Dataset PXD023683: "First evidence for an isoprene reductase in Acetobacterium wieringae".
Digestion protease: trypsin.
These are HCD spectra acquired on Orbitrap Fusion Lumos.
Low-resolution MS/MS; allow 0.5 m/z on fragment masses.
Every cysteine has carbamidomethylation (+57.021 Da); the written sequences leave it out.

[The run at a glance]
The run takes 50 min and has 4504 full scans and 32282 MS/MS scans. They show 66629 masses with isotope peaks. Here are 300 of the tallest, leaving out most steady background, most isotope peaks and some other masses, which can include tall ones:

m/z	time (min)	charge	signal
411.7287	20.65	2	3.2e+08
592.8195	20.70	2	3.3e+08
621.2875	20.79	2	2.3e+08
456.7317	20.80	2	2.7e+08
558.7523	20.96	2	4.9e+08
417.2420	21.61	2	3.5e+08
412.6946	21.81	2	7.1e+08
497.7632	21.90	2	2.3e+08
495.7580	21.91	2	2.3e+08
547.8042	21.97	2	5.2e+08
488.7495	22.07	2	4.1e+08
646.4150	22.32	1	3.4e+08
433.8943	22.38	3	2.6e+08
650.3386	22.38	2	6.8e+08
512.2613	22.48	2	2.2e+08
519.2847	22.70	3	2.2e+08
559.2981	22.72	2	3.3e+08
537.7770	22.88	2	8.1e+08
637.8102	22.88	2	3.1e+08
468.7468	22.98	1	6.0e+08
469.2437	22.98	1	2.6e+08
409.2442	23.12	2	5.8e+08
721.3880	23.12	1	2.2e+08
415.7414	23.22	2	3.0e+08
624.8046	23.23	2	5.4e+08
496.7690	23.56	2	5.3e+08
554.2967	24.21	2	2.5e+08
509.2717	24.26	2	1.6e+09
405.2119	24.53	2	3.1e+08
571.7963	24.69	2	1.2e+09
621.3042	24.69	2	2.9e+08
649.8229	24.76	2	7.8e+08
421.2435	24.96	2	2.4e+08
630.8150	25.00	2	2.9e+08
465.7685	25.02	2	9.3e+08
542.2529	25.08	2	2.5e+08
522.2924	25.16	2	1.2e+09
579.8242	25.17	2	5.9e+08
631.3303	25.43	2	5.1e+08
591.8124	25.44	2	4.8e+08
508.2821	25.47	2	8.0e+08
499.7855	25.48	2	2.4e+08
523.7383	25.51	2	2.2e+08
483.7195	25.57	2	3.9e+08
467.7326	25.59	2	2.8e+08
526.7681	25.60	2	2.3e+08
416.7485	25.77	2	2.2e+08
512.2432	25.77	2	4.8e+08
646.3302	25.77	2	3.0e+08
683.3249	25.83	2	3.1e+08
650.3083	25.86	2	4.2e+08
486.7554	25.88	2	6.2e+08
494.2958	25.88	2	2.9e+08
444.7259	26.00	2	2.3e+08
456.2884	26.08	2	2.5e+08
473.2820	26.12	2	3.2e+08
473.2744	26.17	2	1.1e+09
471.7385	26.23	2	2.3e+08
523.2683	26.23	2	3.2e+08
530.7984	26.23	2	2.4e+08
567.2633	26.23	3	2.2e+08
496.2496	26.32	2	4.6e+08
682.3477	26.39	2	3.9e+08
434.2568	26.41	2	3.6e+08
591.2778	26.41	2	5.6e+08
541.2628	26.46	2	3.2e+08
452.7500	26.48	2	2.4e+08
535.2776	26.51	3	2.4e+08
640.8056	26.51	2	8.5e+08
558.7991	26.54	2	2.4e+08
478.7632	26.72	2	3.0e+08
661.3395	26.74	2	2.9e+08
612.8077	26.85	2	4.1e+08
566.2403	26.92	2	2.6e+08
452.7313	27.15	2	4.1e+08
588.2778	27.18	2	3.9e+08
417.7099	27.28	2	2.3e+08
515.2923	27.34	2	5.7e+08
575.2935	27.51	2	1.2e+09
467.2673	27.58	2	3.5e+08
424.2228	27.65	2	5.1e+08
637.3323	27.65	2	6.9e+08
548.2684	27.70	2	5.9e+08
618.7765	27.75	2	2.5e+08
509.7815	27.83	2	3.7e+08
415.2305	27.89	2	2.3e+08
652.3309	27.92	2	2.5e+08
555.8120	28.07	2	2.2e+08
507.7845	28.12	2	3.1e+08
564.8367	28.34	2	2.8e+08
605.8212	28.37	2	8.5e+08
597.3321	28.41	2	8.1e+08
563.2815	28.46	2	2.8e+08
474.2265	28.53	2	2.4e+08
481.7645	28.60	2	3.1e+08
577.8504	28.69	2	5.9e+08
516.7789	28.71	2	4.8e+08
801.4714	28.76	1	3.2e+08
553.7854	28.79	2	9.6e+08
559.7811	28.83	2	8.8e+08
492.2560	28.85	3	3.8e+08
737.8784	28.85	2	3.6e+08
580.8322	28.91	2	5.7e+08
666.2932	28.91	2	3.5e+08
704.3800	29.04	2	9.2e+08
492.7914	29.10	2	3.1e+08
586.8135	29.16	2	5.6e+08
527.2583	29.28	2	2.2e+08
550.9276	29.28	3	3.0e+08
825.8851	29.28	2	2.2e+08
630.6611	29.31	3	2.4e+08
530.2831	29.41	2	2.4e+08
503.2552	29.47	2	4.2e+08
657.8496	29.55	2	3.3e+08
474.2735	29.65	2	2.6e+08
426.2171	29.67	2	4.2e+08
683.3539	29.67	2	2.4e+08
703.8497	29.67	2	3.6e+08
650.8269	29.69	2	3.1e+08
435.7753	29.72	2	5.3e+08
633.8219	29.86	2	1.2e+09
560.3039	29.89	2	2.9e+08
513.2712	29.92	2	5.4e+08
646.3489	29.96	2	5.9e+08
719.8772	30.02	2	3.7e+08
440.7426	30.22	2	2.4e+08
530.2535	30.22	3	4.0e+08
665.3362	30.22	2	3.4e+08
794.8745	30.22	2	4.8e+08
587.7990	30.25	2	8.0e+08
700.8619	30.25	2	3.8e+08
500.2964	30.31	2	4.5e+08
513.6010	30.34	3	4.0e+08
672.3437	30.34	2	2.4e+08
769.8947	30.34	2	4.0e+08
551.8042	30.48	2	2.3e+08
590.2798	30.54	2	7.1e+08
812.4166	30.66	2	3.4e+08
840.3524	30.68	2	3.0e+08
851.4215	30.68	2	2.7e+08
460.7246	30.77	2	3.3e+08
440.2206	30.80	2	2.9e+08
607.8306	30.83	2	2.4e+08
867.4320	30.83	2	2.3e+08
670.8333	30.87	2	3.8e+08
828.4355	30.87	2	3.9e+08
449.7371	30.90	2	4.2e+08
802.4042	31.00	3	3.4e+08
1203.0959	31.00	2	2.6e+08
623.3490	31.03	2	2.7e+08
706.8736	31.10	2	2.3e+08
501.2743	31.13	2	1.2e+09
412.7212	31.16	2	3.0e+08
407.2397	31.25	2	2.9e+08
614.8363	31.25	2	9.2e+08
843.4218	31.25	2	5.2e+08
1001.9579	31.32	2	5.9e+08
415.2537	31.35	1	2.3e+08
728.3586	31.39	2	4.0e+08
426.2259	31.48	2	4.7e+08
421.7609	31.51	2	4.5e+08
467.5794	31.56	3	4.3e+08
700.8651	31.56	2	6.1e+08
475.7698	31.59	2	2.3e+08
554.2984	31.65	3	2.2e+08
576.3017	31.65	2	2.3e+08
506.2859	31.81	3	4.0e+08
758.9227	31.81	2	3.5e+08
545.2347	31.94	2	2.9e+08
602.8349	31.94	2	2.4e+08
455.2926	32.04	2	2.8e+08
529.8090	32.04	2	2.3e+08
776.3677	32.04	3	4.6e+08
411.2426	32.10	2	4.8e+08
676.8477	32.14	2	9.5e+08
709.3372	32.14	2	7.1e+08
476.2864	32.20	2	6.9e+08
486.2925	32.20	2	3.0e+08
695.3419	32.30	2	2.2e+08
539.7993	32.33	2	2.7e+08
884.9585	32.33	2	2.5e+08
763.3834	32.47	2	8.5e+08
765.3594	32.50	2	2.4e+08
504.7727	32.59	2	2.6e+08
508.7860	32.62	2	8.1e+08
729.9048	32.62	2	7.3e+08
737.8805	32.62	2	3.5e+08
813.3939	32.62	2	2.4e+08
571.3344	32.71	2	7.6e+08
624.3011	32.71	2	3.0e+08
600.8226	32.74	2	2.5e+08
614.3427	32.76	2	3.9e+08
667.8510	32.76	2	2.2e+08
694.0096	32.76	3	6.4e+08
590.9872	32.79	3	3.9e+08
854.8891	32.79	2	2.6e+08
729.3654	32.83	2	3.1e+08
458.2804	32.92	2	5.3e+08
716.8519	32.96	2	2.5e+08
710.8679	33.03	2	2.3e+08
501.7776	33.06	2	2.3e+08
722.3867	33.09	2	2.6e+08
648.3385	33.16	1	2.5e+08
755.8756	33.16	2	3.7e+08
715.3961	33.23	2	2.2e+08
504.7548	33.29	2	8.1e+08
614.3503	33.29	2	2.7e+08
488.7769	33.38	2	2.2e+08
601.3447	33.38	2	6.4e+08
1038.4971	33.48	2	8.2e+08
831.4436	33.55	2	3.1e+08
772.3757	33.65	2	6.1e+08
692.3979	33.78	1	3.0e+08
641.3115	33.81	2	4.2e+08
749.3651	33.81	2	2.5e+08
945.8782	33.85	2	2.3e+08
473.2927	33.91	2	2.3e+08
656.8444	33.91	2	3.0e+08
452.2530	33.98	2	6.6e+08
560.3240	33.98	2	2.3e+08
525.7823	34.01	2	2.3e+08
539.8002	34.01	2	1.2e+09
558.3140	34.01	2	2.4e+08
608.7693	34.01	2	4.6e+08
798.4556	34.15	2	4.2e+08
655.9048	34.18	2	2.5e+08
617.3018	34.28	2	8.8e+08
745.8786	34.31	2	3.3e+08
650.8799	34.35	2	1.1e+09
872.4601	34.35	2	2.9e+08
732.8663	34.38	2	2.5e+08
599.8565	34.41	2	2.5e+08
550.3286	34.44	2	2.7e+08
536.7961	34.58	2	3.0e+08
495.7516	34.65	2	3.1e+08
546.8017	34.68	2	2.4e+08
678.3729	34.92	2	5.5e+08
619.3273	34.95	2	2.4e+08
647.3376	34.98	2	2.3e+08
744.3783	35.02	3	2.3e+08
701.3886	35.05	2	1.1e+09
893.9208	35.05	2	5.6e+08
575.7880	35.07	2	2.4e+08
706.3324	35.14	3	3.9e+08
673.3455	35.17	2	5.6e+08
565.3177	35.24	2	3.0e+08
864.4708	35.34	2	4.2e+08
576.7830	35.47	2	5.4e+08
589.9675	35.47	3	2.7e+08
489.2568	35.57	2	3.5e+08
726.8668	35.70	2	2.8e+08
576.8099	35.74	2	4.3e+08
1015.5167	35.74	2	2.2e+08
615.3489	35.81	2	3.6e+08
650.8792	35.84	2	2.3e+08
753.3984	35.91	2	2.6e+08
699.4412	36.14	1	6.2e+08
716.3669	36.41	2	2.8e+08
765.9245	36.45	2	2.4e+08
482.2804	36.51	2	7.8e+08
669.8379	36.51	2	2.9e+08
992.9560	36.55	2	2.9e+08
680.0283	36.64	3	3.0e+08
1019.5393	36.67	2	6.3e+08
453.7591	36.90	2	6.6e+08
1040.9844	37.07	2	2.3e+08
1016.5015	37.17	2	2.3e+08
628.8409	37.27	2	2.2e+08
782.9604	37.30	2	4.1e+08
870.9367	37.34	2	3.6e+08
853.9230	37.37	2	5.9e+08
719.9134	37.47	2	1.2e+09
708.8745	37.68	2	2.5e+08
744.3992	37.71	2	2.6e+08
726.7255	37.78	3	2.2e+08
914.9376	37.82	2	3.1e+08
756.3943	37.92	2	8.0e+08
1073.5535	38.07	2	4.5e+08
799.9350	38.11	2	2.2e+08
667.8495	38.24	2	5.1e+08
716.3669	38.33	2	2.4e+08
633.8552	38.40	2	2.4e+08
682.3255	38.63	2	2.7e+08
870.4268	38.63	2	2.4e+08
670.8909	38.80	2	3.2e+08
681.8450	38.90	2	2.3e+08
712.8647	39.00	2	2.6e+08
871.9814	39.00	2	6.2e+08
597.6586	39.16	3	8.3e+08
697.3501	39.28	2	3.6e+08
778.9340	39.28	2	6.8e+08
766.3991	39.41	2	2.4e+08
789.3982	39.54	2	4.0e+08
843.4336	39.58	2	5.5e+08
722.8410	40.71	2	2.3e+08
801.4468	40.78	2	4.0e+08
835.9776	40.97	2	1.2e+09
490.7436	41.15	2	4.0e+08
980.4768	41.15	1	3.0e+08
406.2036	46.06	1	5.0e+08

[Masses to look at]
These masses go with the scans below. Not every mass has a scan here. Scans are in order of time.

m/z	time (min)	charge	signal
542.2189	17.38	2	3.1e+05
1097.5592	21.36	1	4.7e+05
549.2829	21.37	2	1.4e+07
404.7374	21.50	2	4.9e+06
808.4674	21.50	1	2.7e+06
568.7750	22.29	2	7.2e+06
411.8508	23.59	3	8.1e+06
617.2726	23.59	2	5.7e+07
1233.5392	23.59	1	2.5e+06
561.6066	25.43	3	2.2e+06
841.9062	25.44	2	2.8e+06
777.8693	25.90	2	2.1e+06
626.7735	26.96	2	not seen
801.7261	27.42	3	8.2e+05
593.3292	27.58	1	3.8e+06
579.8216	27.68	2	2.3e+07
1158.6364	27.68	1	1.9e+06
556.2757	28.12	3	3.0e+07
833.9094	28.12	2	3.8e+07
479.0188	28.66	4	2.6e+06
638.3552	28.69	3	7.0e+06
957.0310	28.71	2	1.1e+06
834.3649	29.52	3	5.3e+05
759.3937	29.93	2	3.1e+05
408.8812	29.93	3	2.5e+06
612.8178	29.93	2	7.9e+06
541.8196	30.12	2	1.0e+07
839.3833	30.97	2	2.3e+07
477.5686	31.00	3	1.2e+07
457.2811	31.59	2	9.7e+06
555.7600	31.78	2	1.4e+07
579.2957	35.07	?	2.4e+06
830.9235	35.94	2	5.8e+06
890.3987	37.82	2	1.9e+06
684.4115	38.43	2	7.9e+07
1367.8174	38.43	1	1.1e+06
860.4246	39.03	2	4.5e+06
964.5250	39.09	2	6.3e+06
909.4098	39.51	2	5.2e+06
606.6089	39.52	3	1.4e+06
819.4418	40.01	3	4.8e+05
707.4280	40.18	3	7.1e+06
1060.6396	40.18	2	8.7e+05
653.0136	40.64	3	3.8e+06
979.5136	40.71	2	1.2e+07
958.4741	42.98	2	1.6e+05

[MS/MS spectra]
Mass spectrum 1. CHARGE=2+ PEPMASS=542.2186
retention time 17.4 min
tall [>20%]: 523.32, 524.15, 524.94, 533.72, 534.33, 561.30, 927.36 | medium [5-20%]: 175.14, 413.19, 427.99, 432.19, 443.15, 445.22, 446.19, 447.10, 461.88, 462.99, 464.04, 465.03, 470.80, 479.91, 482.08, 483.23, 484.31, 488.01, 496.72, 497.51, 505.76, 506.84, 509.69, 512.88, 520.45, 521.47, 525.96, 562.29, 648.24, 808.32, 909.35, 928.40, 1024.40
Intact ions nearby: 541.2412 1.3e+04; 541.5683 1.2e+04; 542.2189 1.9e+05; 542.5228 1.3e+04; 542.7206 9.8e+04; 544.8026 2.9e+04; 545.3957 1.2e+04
Peaks accounted for: {"175.14": "y1", "523.32": "y4", "927.36": "y7", "446.19": "b3", "561.30": "b4", "648.24": "b5", "808.32": "b6", "909.35": "b7", "524.15": "y4 M+1", "562.29": "b4 M+1", "928.40": "y7 M+1"}
Likeliest peptide: RCEDSCTR
Reliability: 0.99
Competing matches: -

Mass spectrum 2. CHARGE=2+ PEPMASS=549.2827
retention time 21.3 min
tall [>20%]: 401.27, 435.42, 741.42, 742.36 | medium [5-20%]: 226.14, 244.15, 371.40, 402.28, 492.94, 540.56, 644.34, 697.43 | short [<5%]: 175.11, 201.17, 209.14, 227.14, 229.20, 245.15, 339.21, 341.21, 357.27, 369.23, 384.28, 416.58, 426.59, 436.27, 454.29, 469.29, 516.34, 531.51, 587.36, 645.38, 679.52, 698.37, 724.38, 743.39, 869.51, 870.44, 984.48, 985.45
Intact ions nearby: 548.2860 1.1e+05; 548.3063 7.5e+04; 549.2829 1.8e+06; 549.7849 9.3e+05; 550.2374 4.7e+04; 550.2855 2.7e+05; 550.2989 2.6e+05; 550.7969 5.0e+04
Peaks accounted for: {"175.11": "y1", "401.27": "y3", "516.34": "y4", "644.34": "y6", "741.42": "y7", "371.40": "y7^2", "869.51": "y8", "435.42": "y8^2", "984.48": "y9", "492.94": "y9^2", "229.20": "b2", "357.27": "b3", "454.29": "b4", "697.43": "b7", "724.38": "y7-NH3", "339.21": "b3-H2O", "201.17": "a2", "540.56": "prec-H2O^2", "402.28": "y3 M+1", "645.38": "y6 M+1", "698.37": "b7 M+1", "742.36": "y7 M+1", "870.44": "y8 M+1", "985.45": "y9 M+1"}
Likeliest peptide: IDKPGADPER
Reliability: 0.99
Competing matches: -

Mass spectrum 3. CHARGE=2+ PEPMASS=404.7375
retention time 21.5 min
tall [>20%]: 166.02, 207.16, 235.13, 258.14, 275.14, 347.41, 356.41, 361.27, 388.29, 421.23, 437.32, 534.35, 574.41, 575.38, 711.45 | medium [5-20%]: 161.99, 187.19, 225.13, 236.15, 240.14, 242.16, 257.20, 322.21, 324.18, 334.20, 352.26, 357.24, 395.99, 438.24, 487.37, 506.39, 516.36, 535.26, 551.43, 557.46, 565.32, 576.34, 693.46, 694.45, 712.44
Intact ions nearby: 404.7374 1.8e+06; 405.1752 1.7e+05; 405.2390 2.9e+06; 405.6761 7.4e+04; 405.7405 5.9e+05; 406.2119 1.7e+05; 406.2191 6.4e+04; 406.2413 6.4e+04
Peaks accounted for: {"275.14": "y2", "388.29": "y3", "487.37": "y4", "574.41": "y5", "711.45": "y6", "356.41": "y6^2", "235.13": "b2", "322.21": "b3", "421.23": "b4", "534.35": "b5", "257.20": "y2-H2O", "258.14": "y2-NH3", "557.46": "y5-NH3", "693.46": "y6-H2O", "347.41": "y6-H2O^2", "516.36": "b5-H2O", "207.16": "a2", "506.39": "a5", "395.99": "prec-H2O^2", "535.26": "b5 M+1", "575.38": "y5 M+1", "712.44": "y6 M+1"}
Likeliest peptide: PHSVLQK
Reliability: 0.99
Competing matches: -

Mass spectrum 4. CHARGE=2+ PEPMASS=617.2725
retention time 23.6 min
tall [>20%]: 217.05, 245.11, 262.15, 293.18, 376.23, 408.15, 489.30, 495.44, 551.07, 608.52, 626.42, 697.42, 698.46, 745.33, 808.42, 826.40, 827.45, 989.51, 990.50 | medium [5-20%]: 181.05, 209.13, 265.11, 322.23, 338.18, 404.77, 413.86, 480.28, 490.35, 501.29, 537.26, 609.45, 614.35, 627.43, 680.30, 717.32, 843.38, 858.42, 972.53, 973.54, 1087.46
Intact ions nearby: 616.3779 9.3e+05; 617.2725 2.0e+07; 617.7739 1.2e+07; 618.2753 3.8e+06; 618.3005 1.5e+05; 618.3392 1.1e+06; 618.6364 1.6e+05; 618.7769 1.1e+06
Peaks accounted for: {"262.15": "y2", "376.23": "y3", "489.30": "y4", "626.42": "y5", "697.42": "y6", "826.40": "y7", "413.86": "y7^2", "989.51": "y8", "495.44": "y8^2", "245.11": "b2", "408.15": "b3", "537.26": "b4", "745.33": "b6", "858.42": "b7", "1087.46": "b9", "680.30": "y6-NH3", "808.42": "y7-H2O", "404.77": "y7-H2O^2", "217.05": "a2", "717.32": "a6", "972.53": "b8 or y8-NH3", "608.52": "prec-H2O^2", "490.35": "y4 M+1", "627.43": "y5 M+1", "698.46": "y6 M+1", "827.45": "y7 M+1", "990.50": "y8 M+1"}
Likeliest peptide: DEYEAHINDK
Reliability: 0.99
Competing matches: -

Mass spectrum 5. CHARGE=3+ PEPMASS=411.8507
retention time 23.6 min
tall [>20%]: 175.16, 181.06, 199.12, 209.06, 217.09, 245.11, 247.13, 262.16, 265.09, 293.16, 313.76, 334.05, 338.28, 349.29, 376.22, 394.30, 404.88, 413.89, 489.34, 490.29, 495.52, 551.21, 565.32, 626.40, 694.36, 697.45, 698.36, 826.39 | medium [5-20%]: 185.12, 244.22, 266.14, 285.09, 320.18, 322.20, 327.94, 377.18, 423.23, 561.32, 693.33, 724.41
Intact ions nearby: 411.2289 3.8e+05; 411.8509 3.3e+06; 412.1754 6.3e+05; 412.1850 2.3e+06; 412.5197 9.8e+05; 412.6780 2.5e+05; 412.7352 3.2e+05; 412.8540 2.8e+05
The same neutral mass as scan 4, in a different charge state and at about the same time. Recurring here: scan 4's y2, y3, y4, y5, y6, y7, y7^2 and y8^2.
Peaks accounted for: {"262.16": "y2", "376.22": "y3", "489.34": "y4", "626.40": "y5", "313.76": "y5^2", "697.45": "y6", "349.29": "y6^2", "826.39": "y7", "413.89": "y7^2", "495.52": "y8^2", "245.11": "b2", "244.22": "y2-H2O", "217.09": "a2", "377.18": "y3 M+1", "490.29": "y4 M+1", "698.36": "y6 M+1"}
Likeliest peptide: DEYEAHINDK
Reliability: 0.99
Competing matches: -

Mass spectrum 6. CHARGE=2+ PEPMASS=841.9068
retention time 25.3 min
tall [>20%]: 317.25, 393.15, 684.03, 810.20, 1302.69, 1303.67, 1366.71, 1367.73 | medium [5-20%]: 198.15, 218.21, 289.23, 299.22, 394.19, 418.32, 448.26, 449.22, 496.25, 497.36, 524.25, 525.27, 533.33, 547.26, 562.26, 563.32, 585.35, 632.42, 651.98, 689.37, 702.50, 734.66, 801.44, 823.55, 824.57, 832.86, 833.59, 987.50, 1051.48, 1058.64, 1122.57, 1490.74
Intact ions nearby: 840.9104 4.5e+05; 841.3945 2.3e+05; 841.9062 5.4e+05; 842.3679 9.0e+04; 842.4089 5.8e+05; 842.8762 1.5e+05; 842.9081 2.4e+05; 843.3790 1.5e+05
Peaks accounted for: {"218.21": "y2", "418.32": "y4", "547.26": "y5", "689.37": "y7", "1051.48": "y10", "1122.57": "y11", "1366.71": "y13", "684.03": "y13^2", "734.66": "y14^2", "317.25": "b3", "632.42": "b6", "198.15": "b2-H2O", "299.22": "b3-H2O", "702.50": "b7-NH3", "533.33": "a5", "289.23": "y3 or a3", "832.86": "prec-H2O^2", "1367.73": "y13 M+1"}
Likeliest peptide: KSTPFASQM(+15.99)AAEEAAK
Reliability: 0.99
Competing matches: -

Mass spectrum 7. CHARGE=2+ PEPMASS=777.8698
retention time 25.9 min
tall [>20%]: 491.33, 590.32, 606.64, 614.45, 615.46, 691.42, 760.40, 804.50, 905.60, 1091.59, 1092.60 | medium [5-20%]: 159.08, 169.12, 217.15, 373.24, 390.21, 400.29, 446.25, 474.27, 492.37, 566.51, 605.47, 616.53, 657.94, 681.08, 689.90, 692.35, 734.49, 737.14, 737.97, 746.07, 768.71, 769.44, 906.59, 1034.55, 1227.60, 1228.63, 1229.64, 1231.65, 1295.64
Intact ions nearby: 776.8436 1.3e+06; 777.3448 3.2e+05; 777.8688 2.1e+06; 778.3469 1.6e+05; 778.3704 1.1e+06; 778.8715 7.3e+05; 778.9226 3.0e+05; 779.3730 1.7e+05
Peaks accounted for: {"390.21": "y3", "491.33": "y4", "590.32": "y5", "691.42": "y6", "804.50": "y7", "905.60": "y8", "1034.55": "y9", "1091.59": "y10", "1295.64": "y12", "159.08": "b2", "373.24": "y3-NH3", "474.27": "y4-NH3", "689.90": "y13-H2O^2", "446.25": "b5-H2O", "492.37": "y4 M+1", "692.35": "y6 M+1", "906.59": "y8 M+1", "1092.60": "y10 M+1"}
Likeliest peptide: TGTGM(+15.99)GETLTVTNEK
Reliability: 0.99
Competing matches: -

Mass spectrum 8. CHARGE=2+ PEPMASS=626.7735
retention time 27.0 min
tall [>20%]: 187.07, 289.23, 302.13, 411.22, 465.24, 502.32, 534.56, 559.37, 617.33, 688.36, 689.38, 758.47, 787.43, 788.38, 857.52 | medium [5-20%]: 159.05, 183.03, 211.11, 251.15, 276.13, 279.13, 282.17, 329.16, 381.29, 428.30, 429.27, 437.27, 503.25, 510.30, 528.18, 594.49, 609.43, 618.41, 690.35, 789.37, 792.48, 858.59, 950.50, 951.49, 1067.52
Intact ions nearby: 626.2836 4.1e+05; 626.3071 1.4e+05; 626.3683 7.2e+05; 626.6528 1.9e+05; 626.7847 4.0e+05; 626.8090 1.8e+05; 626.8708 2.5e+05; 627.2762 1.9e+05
Peaks accounted for: {"289.23": "y2", "503.25": "y4", "689.38": "y6", "788.38": "y7", "951.49": "y8", "187.07": "b2", "302.13": "b3", "465.24": "b4", "617.33": "b6-H2O", "159.05": "a2", "437.27": "a4", "690.35": "y6 M+1", "789.37": "y7 M+1"}
Likeliest peptide: DADYVADVN(+0.98)NR
Reliability: 0.75
Competing matches: DADYVADVNN(+0.98)R, 0.10
The fragments leave the site open.

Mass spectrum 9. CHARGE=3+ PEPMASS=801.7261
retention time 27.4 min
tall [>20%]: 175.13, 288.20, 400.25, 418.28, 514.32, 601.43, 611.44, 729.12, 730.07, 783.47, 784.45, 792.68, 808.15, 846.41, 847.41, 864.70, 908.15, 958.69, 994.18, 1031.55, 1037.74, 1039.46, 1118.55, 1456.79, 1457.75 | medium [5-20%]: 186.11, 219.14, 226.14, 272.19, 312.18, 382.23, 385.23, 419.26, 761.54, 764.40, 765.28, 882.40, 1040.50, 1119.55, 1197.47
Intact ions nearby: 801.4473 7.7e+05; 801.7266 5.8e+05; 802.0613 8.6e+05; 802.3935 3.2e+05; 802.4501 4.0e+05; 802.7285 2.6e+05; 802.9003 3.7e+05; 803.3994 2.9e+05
Peaks accounted for: {"418.28": "y4", "846.41": "y8", "1031.55": "y10", "1118.55": "y11", "1456.79": "y14", "729.12": "y14^2", "764.40": "y15^2", "808.15": "y16^2", "864.70": "y17^2", "908.15": "y18^2", "958.69": "y19^2", "994.18": "y20^2", "1037.74": "y21^2", "312.18": "b4-H2O", "400.25": "y4-H2O or b5-NH3", "419.26": "y4 M+1", "847.41": "y8 M+1", "1119.55": "y11 M+1", "1457.75": "y14 M+1"}
Likeliest peptide: GSGQSATSISAPQLSGKPSEDPSSK
Reliability: 0.99
Competing matches: -

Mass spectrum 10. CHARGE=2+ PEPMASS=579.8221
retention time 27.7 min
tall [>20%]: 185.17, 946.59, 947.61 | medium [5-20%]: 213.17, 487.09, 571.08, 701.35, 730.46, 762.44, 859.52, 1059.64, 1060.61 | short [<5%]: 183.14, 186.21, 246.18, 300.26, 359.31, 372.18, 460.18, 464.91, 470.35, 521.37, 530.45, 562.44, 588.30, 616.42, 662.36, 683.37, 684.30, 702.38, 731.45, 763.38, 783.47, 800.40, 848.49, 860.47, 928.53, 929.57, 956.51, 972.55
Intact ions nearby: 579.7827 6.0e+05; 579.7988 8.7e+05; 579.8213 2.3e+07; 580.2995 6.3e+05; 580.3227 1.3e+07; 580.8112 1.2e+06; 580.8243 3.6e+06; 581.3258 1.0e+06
Peaks accounted for: {"246.18": "y2", "359.31": "y3", "616.42": "y5", "730.46": "y6", "859.52": "y7", "946.59": "y8", "1059.64": "y9", "530.45": "y9^2", "213.17": "b2", "300.26": "b3", "800.40": "b7", "470.35": "y4-NH3", "928.53": "y8-H2O", "929.57": "y8-NH3", "783.47": "b7-NH3", "185.17": "a2", "731.45": "y6 M+1", "860.47": "y7 M+1", "947.61": "y8 M+1", "1060.61": "y9 M+1"}
Likeliest peptide: VLSENEQLVK
Reliability: 0.99
Competing matches: -

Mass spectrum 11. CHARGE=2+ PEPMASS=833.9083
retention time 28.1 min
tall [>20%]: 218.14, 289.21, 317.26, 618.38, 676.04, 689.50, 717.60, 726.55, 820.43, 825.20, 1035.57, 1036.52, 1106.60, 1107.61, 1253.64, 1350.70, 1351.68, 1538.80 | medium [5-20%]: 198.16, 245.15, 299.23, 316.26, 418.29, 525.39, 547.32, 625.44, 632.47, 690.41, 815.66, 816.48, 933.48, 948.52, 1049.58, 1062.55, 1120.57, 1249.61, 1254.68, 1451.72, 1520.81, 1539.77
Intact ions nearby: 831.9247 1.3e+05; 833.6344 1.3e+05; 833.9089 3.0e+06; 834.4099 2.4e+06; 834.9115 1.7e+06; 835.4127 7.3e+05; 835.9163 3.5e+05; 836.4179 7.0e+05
Relative to scan 6, this peptide measures about 16.00 Da lighter. Shared peaks include scan 6's b3, b6, y2, y4, y5 and y7. Moved by the same mass, divided by the ion's charge: scan 6's y10 to 1035.57, y11 to 1106.60, y13 to 1350.70, y13^2 to 676.04, y14^2 to 726.55.
Peaks accounted for: {"218.14": "y2", "418.29": "y4", "547.32": "y5", "618.38": "y6", "689.50": "y7", "820.43": "y8", "948.52": "y9", "1035.57": "y10", "1106.60": "y11", "1253.64": "y12", "1350.70": "y13", "676.04": "y13^2", "1451.72": "y14", "726.55": "y14^2", "1538.80": "y15", "317.26": "b3", "632.47": "b6", "1049.58": "b10", "525.39": "b10^2", "1120.57": "b11", "1249.61": "b12", "625.44": "b12^2", "1520.81": "b15", "717.60": "y14-H2O^2", "198.16": "b2-H2O", "299.23": "b3-H2O", "289.21": "y3 or a3", "825.20": "prec-H2O^2", "690.41": "y7 M+1", "1036.52": "y10 M+1", "1107.61": "y11 M+1", "1254.68": "y12 M+1", "1351.68": "y13 M+1", "1539.77": "y15 M+1"}
Likeliest peptide: KSTPFASQMAAEEAAK
Reliability: 0.99
Competing matches: -

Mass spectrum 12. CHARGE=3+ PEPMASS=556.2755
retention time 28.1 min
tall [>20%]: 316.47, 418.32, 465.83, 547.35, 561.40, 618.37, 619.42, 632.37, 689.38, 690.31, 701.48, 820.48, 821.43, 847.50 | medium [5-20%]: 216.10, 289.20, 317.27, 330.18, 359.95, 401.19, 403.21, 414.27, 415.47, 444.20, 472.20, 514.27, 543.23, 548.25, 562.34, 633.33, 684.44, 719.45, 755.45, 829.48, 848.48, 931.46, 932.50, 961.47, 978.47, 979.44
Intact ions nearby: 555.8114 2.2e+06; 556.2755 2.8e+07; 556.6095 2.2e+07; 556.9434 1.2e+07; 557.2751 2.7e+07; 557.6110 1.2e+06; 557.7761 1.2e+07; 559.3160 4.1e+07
The same neutral mass as scan 11, in a different charge state and at about the same time. Recurring here: that scan's b6, y4, y5, y6, y7 and y8.
Peaks accounted for: {"289.20": "y3", "418.32": "y4", "547.35": "y5", "618.37": "y6", "689.38": "y7", "820.48": "y8", "216.10": "b2", "414.27": "b4", "561.40": "b5", "632.37": "b6", "719.45": "b7", "847.50": "b8", "978.47": "b9", "931.46": "y9-NH3", "465.83": "y9-H2O^2", "701.48": "b7-H2O", "829.48": "b8-H2O", "415.47": "b8-H2O^2", "548.25": "y5 M+1", "562.34": "b5 M+1", "619.42": "y6 M+1", "633.33": "b6 M+1", "690.31": "y7 M+1", "821.43": "y8 M+1", "848.48": "b8 M+1", "932.50": "y9-NH3 M+1", "979.44": "b9 M+1"}
Likeliest peptide: KSTPFASQMAAEEAAK
Reliability: 0.99
Competing matches: -

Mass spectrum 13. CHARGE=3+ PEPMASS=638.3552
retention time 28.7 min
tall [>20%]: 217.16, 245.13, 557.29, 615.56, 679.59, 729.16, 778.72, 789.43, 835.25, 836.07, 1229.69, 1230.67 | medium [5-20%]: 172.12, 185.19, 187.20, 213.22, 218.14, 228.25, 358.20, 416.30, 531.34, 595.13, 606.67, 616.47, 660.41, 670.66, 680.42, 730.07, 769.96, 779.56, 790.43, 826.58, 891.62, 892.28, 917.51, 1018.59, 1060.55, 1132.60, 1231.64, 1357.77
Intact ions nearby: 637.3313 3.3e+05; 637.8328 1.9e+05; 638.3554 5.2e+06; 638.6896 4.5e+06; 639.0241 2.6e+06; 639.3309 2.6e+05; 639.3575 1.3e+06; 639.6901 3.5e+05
Peaks accounted for: {"416.30": "y3", "531.34": "y4", "660.41": "y5", "789.43": "y6", "917.51": "y7", "1018.59": "y8", "1132.60": "y9", "1229.69": "y10", "615.56": "y10^2", "1357.77": "y11", "679.59": "y11^2", "729.16": "y12^2", "778.72": "y13^2", "835.25": "y14^2", "557.29": "y14^3", "891.62": "y15^2", "595.13": "y15^3", "245.13": "b2", "358.20": "b3", "670.66": "y11-H2O^2", "217.16": "a2", "790.43": "y6 M+1", "1230.67": "y10 M+1"}
Likeliest peptide: MIIVVKPNTKEEDIQR
Reliability: 0.99
Competing matches: -

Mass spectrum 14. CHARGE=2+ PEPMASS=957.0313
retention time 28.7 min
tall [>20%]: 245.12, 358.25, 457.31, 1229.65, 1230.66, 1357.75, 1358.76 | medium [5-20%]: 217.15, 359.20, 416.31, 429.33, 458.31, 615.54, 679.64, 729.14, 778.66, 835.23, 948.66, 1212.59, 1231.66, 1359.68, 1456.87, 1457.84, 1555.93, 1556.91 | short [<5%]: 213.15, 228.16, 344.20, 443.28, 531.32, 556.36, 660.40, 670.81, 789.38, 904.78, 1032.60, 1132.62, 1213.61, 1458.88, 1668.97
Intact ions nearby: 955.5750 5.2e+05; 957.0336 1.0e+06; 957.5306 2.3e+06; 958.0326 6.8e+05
The same neutral mass as scan 13, at another charge and at about the same time. Recurring here: that scan's y9, y10, y10^2, y11, y11^2, y12^2, y13^2 and y14^2.
Peaks accounted for: {"416.31": "y3", "531.32": "y4", "660.40": "y5", "789.38": "y6", "1132.62": "y9", "1229.65": "y10", "615.54": "y10^2", "1357.75": "y11", "679.64": "y11^2", "1456.87": "y12", "729.14": "y12^2", "1555.93": "y13", "778.66": "y13^2", "1668.97": "y14", "835.23": "y14^2", "245.12": "b2", "358.25": "b3", "457.31": "b4", "556.36": "b5", "1212.59": "y10-NH3", "228.16": "b2-NH3", "217.15": "a2", "429.33": "a4", "359.20": "b3 M+1", "458.31": "b4 M+1", "1213.61": "y10-NH3 M+1", "1230.66": "y10 M+1", "1358.76": "y11 M+1", "1457.84": "y12 M+1", "1556.91": "y13 M+1"}
Likeliest peptide: MIIVVKPNTKEEDIQR
Reliability: 0.99
Competing matches: -

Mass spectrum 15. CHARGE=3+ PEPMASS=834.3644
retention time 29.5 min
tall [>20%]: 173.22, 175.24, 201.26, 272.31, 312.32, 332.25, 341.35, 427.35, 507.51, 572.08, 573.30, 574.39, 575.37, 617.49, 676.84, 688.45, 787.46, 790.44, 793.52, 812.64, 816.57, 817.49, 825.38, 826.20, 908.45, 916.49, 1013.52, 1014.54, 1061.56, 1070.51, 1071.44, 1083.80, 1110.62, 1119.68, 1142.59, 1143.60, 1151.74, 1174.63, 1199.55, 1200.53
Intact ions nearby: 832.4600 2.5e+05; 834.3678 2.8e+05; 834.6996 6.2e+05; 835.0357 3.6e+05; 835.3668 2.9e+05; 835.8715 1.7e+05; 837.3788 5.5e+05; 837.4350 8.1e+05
Peaks accounted for: {"175.24": "y1", "312.32": "y2", "427.35": "y3", "787.46": "y6", "916.49": "y7", "1013.52": "y8", "507.51": "y8^2", "1070.51": "y9", "1199.55": "y10", "201.26": "b2", "272.31": "b3", "332.25": "b6^2", "1061.56": "b9", "1174.63": "b10", "793.52": "b14^2", "173.22": "a2", "1014.54": "y8 M+1", "1071.44": "y9 M+1", "1200.53": "y10 M+1"}
Likeliest peptide: SLAYIDHNM(+15.99)LQEGPENMDDHR
Reliability: 0.98
Competing matches: -

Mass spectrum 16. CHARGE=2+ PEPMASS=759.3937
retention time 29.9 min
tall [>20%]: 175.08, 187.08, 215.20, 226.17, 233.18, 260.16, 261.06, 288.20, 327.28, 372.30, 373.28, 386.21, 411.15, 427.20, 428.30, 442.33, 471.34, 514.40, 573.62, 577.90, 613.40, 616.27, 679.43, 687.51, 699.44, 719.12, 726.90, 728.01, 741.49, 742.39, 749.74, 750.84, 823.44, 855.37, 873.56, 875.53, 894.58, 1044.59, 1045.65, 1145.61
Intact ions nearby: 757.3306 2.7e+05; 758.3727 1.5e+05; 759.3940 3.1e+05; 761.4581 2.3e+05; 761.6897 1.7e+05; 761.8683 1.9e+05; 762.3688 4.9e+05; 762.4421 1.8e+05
Peaks accounted for: {"260.16": "y2", "616.27": "y5", "687.51": "y6", "873.56": "y8", "1044.59": "y10", "1145.61": "y11", "573.62": "y11^2", "215.20": "b2", "471.34": "y4-NH3", "741.49": "y7-NH3", "428.30": "y8-H2O^2", "187.08": "a2", "750.84": "prec-H2O^2"}
Likeliest peptide: TIASTGNN(+0.98)AAQLDIK
Reliability: 0.70
Competing matches: TIASTGN(+0.98)NAAQLDIK, 0.25
The fragments leave the site open.

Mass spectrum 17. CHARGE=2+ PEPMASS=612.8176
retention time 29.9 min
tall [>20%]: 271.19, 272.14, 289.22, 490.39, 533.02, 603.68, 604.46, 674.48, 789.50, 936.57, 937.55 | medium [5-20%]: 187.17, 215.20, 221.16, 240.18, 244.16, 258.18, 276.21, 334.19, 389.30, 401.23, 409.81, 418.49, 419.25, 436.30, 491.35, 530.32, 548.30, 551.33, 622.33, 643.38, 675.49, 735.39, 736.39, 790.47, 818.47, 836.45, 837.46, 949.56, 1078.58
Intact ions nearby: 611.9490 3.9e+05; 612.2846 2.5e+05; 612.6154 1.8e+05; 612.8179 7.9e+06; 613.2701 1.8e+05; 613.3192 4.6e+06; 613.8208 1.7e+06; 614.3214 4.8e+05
Peaks accounted for: {"276.21": "y2", "389.30": "y3", "490.39": "y4", "674.48": "y6", "789.50": "y7", "936.57": "y8", "533.02": "y9^2", "289.22": "b2", "436.30": "b3", "551.33": "b4", "622.33": "b5", "735.39": "b6", "836.45": "b7", "949.56": "b8", "1078.58": "b9", "258.18": "y2-H2O", "271.19": "b2-H2O", "272.14": "b2-NH3", "419.25": "b3-NH3", "818.47": "b7-H2O", "491.35": "y4 M+1", "675.49": "y6 M+1", "736.39": "b6 M+1", "790.47": "y7 M+1", "837.46": "b7 M+1", "937.55": "y8 M+1"}
Likeliest peptide: CKFDAITLEK
Reliability: 0.99
Competing matches: -

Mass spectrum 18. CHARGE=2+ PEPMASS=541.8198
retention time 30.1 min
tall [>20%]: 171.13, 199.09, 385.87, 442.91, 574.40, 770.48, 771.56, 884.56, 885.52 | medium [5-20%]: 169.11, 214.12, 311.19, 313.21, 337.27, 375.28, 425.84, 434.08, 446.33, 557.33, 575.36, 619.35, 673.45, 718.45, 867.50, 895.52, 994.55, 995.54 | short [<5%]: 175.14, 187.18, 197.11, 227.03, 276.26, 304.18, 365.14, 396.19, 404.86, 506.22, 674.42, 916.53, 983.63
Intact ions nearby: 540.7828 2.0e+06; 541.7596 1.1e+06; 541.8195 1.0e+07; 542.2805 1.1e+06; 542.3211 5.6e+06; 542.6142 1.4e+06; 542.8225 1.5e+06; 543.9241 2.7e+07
Peaks accounted for: {"175.14": "y1", "276.26": "y2", "375.28": "y3", "446.33": "y4", "574.40": "y5", "673.45": "y6", "337.27": "y6^2", "770.48": "y7", "385.87": "y7^2", "884.56": "y8", "442.91": "y8^2", "983.63": "y9", "199.09": "b2", "313.21": "b3", "557.33": "y5-NH3", "867.50": "y8-NH3", "619.35": "b6-H2O", "171.13": "a2", "575.36": "y5 M+1", "674.42": "y6 M+1", "771.56": "y7 M+1", "885.52": "y8 M+1"}
Likeliest peptide: VVNPVQAVTR
Reliability: 0.99
Competing matches: -

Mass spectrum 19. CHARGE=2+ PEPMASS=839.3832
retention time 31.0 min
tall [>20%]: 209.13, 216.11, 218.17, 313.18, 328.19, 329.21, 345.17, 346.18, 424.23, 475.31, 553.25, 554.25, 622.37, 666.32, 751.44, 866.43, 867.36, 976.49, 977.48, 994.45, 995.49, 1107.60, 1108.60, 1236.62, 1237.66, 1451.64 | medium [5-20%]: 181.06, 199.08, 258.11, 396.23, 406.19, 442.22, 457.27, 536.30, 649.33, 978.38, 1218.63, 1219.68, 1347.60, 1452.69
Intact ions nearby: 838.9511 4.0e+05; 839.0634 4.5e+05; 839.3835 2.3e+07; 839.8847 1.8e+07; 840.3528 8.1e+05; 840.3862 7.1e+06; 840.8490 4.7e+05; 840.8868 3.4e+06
Peaks accounted for: {"218.17": "y2", "475.31": "y4", "622.37": "y5", "751.44": "y6", "866.43": "y7", "994.45": "y8", "1107.60": "y9", "1236.62": "y10", "1451.64": "y12", "442.22": "b4", "328.19": "y3-H2O", "457.27": "y4-H2O", "976.49": "y8-H2O", "977.48": "y8-NH3", "1218.63": "y10-H2O", "1347.60": "y11-NH3", "209.13": "b2-H2O", "424.23": "b4-H2O", "553.25": "b5-H2O", "666.32": "b6-H2O", "199.08": "a2", "867.36": "y7 M+1", "978.38": "y8-NH3 M+1", "995.49": "y8 M+1", "1108.60": "y9 M+1", "1219.68": "y10-H2O M+1", "1237.66": "y10 M+1", "1452.69": "y12 M+1"}
Likeliest peptide: EPSQEIQDEFEQAK
Reliability: 0.99
Competing matches: -

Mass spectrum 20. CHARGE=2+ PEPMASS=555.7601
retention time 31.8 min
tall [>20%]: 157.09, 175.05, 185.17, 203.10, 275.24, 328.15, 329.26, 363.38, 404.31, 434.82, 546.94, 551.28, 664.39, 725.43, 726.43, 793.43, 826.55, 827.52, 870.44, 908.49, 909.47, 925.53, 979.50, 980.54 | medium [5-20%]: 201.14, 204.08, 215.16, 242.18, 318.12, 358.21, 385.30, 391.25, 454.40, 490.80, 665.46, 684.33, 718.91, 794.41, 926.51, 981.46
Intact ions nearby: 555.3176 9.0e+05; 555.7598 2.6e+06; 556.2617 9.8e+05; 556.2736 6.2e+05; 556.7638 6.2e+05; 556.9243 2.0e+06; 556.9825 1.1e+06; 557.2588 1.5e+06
Peaks accounted for: {"275.24": "y3", "404.31": "y4", "551.28": "y5", "664.39": "y6", "793.43": "y7", "908.49": "y8", "979.50": "y9", "203.10": "b2", "318.12": "b3", "185.17": "b2-H2O", "175.05": "a2", "546.94": "prec-H2O^2", "665.46": "y6 M+1", "794.41": "y7 M+1", "909.47": "y8 M+1", "980.54": "y9 M+1"}
Likeliest peptide: MADELFEAGK
Reliability: 0.99
Competing matches: -

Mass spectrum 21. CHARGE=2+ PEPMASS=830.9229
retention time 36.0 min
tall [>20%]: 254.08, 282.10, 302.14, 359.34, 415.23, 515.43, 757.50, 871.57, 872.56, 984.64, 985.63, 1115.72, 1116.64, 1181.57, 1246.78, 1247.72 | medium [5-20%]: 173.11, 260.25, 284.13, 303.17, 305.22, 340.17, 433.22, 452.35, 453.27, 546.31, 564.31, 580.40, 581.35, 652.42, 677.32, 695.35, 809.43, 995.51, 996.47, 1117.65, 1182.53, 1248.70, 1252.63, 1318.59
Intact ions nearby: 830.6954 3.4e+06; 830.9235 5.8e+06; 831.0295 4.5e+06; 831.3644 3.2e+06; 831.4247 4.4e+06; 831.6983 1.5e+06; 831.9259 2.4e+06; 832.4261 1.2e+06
Peaks accounted for: {"260.25": "y2", "359.34": "y3", "515.43": "y5", "757.50": "y7", "871.57": "y8", "984.64": "y9", "1115.72": "y10", "1246.78": "y11", "173.11": "b2", "302.14": "b3", "415.23": "b4", "546.31": "b5", "677.32": "b6", "284.13": "b3-H2O", "872.56": "y8 M+1", "985.63": "y9 M+1", "1116.64": "y10 M+1", "1247.72": "y11 M+1"}
Likeliest peptide: DGEIMMINNQGVVIK
Reliability: 0.99
Competing matches: -

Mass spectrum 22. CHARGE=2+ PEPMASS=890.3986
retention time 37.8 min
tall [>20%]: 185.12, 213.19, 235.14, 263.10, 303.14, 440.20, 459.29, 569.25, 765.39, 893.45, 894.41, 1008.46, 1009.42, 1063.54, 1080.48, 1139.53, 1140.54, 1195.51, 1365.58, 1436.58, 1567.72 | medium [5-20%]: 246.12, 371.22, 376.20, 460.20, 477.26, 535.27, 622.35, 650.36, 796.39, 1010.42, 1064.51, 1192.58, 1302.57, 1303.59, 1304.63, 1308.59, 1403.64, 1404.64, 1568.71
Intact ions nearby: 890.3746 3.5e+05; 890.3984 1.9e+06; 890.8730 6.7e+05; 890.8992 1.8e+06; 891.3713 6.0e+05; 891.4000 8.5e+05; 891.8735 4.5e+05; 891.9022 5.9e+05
Peaks accounted for: {"535.27": "y4", "650.36": "y5", "893.45": "y7", "1063.54": "y9", "1192.58": "y10", "1436.58": "y12", "1567.72": "y13", "213.19": "b2", "459.29": "b4", "1303.59": "y11-H2O", "185.12": "a2", "460.20": "b4 M+1", "1064.51": "y9 M+1", "1568.71": "y13 M+1"}
Likeliest peptide: VLMDEEGLGWDDSWK
Reliability: 0.99
Competing matches: -

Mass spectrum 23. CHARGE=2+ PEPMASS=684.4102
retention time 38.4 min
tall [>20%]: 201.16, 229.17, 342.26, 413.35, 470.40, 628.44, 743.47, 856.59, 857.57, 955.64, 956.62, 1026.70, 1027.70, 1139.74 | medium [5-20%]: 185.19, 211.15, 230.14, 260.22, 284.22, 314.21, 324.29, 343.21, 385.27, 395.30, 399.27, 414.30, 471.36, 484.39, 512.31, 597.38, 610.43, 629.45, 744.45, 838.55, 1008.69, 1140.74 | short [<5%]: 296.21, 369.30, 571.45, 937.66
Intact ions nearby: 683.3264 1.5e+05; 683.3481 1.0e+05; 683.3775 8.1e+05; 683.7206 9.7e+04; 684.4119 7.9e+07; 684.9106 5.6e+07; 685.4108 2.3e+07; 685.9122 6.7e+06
Peaks accounted for: {"260.22": "y2", "470.40": "y4", "571.45": "y5", "628.44": "y6", "743.47": "y7", "856.59": "y8", "955.64": "y9", "1026.70": "y10", "1139.74": "y11", "229.17": "b2", "342.26": "b3", "413.35": "b4", "512.31": "b5", "610.43": "y6-H2O", "838.55": "y8-H2O", "937.66": "y9-H2O", "1008.69": "y10-H2O", "211.15": "b2-H2O", "324.29": "b3-H2O", "395.30": "b4-H2O", "201.16": "a2", "314.21": "a3", "385.27": "a4", "484.39": "a5", "597.38": "a6", "414.30": "b4 M+1", "471.36": "y4 M+1", "629.45": "y6 M+1", "744.45": "y7 M+1", "857.57": "y8 M+1", "956.62": "y9 M+1", "1027.70": "y10 M+1", "1140.74": "y11 M+1"}
Likeliest peptide: VEIAVIDGTPLLK
Reliability: 0.99
Competing matches: -

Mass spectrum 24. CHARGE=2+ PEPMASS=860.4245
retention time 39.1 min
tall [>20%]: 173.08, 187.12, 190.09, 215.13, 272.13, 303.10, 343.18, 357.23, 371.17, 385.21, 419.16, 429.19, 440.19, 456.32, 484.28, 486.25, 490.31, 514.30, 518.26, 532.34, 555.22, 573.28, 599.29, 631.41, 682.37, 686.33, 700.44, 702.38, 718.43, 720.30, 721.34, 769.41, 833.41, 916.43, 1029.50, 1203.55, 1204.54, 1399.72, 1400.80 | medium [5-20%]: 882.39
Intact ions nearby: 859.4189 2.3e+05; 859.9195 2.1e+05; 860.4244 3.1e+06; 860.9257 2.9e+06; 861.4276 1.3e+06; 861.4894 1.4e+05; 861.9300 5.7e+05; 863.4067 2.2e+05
Peaks accounted for: {"190.09": "y2", "303.10": "y3", "272.13": "b3", "371.17": "b4", "484.28": "b5", "631.41": "b6", "718.43": "b7", "1203.55": "b12", "173.08": "y2-NH3", "702.38": "y7-NH3", "700.44": "b7-H2O", "1399.72": "b14-H2O", "343.18": "a4", "456.32": "a5", "1204.54": "b12 M+1", "1400.80": "b14-H2O M+1"}
Likeliest peptide: VGDVIFSGPESDITIGN
Reliability: 0.99
Competing matches: -

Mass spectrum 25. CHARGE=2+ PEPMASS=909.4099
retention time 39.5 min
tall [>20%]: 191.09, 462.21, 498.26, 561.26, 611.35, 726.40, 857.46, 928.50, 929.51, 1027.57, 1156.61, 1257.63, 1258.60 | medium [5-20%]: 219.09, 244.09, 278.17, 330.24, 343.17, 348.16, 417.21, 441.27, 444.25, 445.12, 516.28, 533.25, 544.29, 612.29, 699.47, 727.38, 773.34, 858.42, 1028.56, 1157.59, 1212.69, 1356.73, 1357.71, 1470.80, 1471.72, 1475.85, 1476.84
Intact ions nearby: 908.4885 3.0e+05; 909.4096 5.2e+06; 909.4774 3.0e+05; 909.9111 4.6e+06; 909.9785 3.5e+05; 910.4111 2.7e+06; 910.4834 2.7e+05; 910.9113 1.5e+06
Peaks accounted for: {"278.17": "y2", "441.27": "y3", "498.26": "y4", "611.35": "y5", "726.40": "y6", "857.46": "y7", "928.50": "y8", "1027.57": "y9", "1156.61": "y10", "1257.63": "y11", "1356.73": "y12", "1470.80": "y13", "219.09": "b2", "348.16": "b3", "462.21": "b4", "561.26": "b5", "330.24": "b3-H2O", "444.25": "b4-H2O", "544.29": "b5-NH3", "773.34": "b7-H2O", "191.09": "a2", "533.25": "a5", "612.29": "y5 M+1", "727.38": "y6 M+1", "858.42": "y7 M+1", "929.51": "y8 M+1", "1028.56": "y9 M+1", "1157.59": "y10 M+1", "1258.60": "y11 M+1", "1357.71": "y12 M+1", "1471.72": "y13 M+1"}
Likeliest peptide: SMENVTEVAMDLGYMK
Reliability: 0.99
Competing matches: -

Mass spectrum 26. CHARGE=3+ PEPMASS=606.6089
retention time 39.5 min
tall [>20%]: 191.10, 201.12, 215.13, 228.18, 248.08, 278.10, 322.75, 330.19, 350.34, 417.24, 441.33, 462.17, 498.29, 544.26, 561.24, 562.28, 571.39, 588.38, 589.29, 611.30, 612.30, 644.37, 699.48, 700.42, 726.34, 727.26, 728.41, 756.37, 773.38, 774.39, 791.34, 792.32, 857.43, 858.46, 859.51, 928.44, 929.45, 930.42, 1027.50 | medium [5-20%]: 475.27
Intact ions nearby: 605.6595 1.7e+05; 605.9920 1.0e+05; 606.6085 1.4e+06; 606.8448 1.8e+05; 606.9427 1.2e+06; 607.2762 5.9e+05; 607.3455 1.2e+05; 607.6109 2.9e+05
Same neutral mass as scan 25, in a different charge state and at about the same time. Shared peaks include scan 25's y2, y3, y4, y5, y6, y7, y8 and y9.
Peaks accounted for: {"278.10": "y2", "441.33": "y3", "498.29": "y4", "611.30": "y5", "726.34": "y6", "857.43": "y7", "928.44": "y8", "1027.50": "y9", "462.17": "b4", "561.24": "b5", "791.34": "b7", "201.12": "b2-H2O", "330.19": "b3-H2O", "544.26": "b5-NH3", "644.37": "b6-H2O", "191.10": "a2", "562.28": "b5 M+1", "727.26": "y6 M+1", "858.46": "y7 M+1", "929.45": "y8 M+1"}
Likeliest peptide: SMENVTEVAMDLGYMK
Reliability: 0.99
Competing matches: -

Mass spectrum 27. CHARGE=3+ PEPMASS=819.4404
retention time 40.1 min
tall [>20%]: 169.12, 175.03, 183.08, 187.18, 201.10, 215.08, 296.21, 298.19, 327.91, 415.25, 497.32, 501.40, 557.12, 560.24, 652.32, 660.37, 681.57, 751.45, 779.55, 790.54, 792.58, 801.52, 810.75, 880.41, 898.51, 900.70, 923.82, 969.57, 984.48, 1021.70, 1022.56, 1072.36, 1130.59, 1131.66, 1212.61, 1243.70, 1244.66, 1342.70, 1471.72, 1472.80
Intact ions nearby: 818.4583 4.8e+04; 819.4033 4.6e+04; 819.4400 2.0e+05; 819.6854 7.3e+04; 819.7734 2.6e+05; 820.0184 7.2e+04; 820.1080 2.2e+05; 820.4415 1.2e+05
Peaks accounted for: {"497.32": "y4", "660.37": "y5", "501.40": "y8^2", "1130.59": "y9", "1243.70": "y10", "1342.70": "y11", "1471.72": "y12", "880.41": "y15^2", "923.82": "y16^2", "1021.70": "y18^2", "681.57": "y18^3", "1072.36": "y19^2", "201.10": "b2", "415.25": "b4", "792.58": "b15^2", "984.48": "y8-NH3", "183.08": "b2-H2O", "296.21": "b3-H2O", "1131.66": "y9 M+1", "1244.66": "y10 M+1", "1472.80": "y12 M+1"}
Likeliest peptide: VTITPVSSTVEVIEQNVYHVNK
Reliability: 0.99
Competing matches: -

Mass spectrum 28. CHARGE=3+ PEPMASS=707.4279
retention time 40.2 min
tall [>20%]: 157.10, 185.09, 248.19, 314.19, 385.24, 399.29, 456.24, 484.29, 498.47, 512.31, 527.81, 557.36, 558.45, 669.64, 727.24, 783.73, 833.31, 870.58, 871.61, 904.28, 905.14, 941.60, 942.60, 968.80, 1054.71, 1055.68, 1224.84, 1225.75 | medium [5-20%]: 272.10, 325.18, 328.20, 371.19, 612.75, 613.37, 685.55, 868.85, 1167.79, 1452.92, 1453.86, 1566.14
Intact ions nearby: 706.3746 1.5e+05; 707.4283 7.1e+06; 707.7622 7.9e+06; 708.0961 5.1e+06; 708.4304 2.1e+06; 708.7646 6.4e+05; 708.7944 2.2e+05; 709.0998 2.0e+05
Peaks accounted for: {"248.19": "y2", "557.36": "y5", "685.55": "y6", "870.58": "y8", "941.60": "y9", "1054.71": "y10", "527.81": "y10^2", "1167.79": "y11", "1224.84": "y12", "613.37": "y12^2", "669.64": "y13^2", "1452.92": "y14", "727.24": "y14^2", "1566.14": "y15", "783.73": "y15^2", "833.31": "y16^2", "868.85": "y17^2", "904.28": "y18^2", "968.80": "y19^2", "185.09": "b2", "314.19": "b3", "385.24": "b4", "456.24": "b5", "157.10": "a2", "871.61": "y8 M+1", "942.60": "y9 M+1", "1055.68": "y10 M+1", "1225.75": "y12 M+1", "1453.86": "y14 M+1"}
Likeliest peptide: ALEAAVIDLGIIAGQKPVITK
Reliability: 0.99
Competing matches: -

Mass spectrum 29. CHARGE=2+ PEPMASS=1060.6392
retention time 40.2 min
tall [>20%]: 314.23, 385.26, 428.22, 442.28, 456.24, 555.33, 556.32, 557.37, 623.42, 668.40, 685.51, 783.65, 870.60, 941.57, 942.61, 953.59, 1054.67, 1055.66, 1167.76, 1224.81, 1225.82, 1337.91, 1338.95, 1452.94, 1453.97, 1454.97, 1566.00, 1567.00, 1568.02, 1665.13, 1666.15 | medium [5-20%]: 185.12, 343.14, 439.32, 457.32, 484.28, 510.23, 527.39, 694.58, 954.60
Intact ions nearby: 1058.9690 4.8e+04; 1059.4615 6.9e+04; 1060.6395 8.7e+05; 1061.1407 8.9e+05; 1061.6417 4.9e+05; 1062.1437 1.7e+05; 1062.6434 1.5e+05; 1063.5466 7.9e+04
Same neutral mass as scan 28, at another charge and at about the same time. Recurring here: that scan's y6, y8, y9, y10, y11, y12, y14 and y15.
Peaks accounted for: {"557.37": "y5", "685.51": "y6", "870.60": "y8", "941.57": "y9", "1054.67": "y10", "1167.76": "y11", "1224.81": "y12", "1337.91": "y13", "1452.94": "y14", "1566.00": "y15", "1665.13": "y16", "185.12": "b2", "314.23": "b3", "385.26": "b4", "456.24": "b5", "555.33": "b6", "668.40": "b7", "953.59": "b10", "442.28": "y4-H2O", "428.22": "a5", "527.39": "a6", "783.65": "y15^2 or b8", "457.32": "b5 M+1", "556.32": "b6 M+1", "942.61": "y9 M+1", "1055.66": "y10 M+1", "1225.82": "y12 M+1", "1338.95": "y13 M+1", "1453.97": "y14 M+1", "1567.00": "y15 M+1", "1666.15": "y16 M+1"}
Likeliest peptide: ALEAAVIDLGIIAGQKPVITK
Reliability: 0.99
Competing matches: -

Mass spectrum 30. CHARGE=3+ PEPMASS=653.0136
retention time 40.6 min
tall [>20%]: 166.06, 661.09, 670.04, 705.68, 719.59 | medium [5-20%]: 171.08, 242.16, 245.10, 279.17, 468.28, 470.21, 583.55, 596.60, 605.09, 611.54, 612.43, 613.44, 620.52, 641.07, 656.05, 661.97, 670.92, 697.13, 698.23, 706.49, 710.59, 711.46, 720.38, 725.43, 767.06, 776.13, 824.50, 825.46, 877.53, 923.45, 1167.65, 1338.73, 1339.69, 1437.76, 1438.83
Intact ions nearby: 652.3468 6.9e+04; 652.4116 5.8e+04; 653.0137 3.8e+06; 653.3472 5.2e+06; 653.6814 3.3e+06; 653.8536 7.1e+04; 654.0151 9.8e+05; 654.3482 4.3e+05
Peaks accounted for: {"166.06": "y1", "279.17": "y2", "468.28": "b5", "824.50": "b8", "923.45": "b9", "1167.65": "b11", "1338.73": "b13", "670.04": "b13^2", "1437.76": "b14", "719.59": "b14^2", "776.13": "b15^2", "661.09": "b13-H2O^2", "710.59": "b14-H2O^2", "767.06": "b15-H2O^2", "1438.83": "b14 M+1"}
Likeliest peptide: VPAAEKIDVDENGVIAGLF
Reliability: 0.99
Competing matches: -

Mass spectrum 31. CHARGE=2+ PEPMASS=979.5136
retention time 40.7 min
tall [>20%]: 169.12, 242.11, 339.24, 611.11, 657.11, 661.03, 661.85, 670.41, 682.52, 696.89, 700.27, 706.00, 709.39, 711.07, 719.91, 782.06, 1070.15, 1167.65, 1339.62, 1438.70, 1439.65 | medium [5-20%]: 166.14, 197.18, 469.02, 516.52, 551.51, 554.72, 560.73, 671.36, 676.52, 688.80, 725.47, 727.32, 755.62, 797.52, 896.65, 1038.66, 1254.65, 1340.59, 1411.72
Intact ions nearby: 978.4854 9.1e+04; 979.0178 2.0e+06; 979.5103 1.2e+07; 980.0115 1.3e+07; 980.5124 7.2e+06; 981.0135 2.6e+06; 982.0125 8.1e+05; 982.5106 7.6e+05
Against scan 30, the neutral mass is about 0.99 Da heavier. Recurring here: that scan's b11, b13^2, b14^2 and y1.
Peaks accounted for: {"166.14": "y1", "676.52": "y7", "197.18": "b2", "339.24": "b4", "709.39": "b7", "1038.66": "b10", "1167.65": "b11", "1339.62": "b13", "670.41": "b13^2", "1438.70": "b14", "719.91": "b14^2", "169.12": "a2", "1254.65": "a12", "1340.59": "b13 M+1", "1439.65": "b14 M+1"}
Likeliest peptide: VPAAEKIDVDEN(+0.98)GVIAGLF
Reliability: 0.95
Competing matches: -

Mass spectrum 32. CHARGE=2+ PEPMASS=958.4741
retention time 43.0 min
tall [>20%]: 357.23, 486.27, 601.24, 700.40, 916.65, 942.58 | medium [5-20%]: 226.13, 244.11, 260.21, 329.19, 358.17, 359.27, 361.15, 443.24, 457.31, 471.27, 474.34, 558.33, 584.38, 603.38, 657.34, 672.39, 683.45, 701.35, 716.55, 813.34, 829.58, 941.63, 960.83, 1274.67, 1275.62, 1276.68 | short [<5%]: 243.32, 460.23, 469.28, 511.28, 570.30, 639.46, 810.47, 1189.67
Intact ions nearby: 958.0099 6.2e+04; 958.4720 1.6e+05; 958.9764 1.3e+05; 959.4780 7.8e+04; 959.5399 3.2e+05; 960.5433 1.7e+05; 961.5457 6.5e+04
Peaks accounted for: {"1274.67": "y12", "329.19": "b3", "558.33": "y6-H2O", "511.28": "b5-H2O", "1275.62": "y12 M+1"}
Likeliest peptide: DVNLSLPSGFYFLDGSGK
Reliability: 0.40
Competing matches: EKDLITQDGSDRTPQGR, 0.15
Different peptides fit this precursor.

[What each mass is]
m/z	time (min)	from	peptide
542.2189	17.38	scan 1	RCEDSCTR
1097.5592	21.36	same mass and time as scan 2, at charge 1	IDKPGADPER
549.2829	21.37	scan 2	IDKPGADPER
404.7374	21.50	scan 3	PHSVLQK
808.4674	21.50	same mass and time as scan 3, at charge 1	PHSVLQK
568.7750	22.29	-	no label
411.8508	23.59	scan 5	DEYEAHINDK
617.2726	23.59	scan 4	DEYEAHINDK
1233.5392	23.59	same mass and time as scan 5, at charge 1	DEYEAHINDK
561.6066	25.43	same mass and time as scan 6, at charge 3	KSTPFASQM(+15.99)AAEEAAK
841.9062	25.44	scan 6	KSTPFASQM(+15.99)AAEEAAK
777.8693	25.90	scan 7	TGTGM(+15.99)GETLTVTNEK
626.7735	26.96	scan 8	DADYVADVN(+0.98)NR (site uncertain)
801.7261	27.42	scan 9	GSGQSATSISAPQLSGKPSEDPSSK
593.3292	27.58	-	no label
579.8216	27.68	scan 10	VLSENEQLVK
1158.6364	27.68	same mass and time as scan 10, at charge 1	VLSENEQLVK
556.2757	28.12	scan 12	KSTPFASQMAAEEAAK
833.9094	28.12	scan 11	KSTPFASQMAAEEAAK
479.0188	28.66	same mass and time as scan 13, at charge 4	MIIVVKPNTKEEDIQR
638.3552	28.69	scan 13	MIIVVKPNTKEEDIQR
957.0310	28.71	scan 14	MIIVVKPNTKEEDIQR
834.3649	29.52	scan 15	SLAYIDHNM(+15.99)LQEGPENMDDHR
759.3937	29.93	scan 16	TIASTGNN(+0.98)AAQLDIK (site uncertain)
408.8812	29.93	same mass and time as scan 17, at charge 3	CKFDAITLEK
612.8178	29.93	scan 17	CKFDAITLEK
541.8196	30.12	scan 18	VVNPVQAVTR
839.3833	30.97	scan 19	EPSQEIQDEFEQAK
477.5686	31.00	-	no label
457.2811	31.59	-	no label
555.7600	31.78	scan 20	MADELFEAGK
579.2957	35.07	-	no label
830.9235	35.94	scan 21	DGEIMMINNQGVVIK
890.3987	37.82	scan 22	VLMDEEGLGWDDSWK
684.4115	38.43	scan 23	VEIAVIDGTPLLK
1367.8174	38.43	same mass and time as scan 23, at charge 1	VEIAVIDGTPLLK
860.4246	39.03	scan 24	VGDVIFSGPESDITIGN
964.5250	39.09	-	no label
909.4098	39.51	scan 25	SMENVTEVAMDLGYMK
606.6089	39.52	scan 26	SMENVTEVAMDLGYMK
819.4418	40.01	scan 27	VTITPVSSTVEVIEQNVYHVNK
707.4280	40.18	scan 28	ALEAAVIDLGIIAGQKPVITK
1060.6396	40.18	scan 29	ALEAAVIDLGIIAGQKPVITK
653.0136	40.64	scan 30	VPAAEKIDVDENGVIAGLF
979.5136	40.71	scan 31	VPAAEKIDVDEN(+0.98)GVIAGLF
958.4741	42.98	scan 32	DVNLSLPSGFYFLDGSGK (only a guess)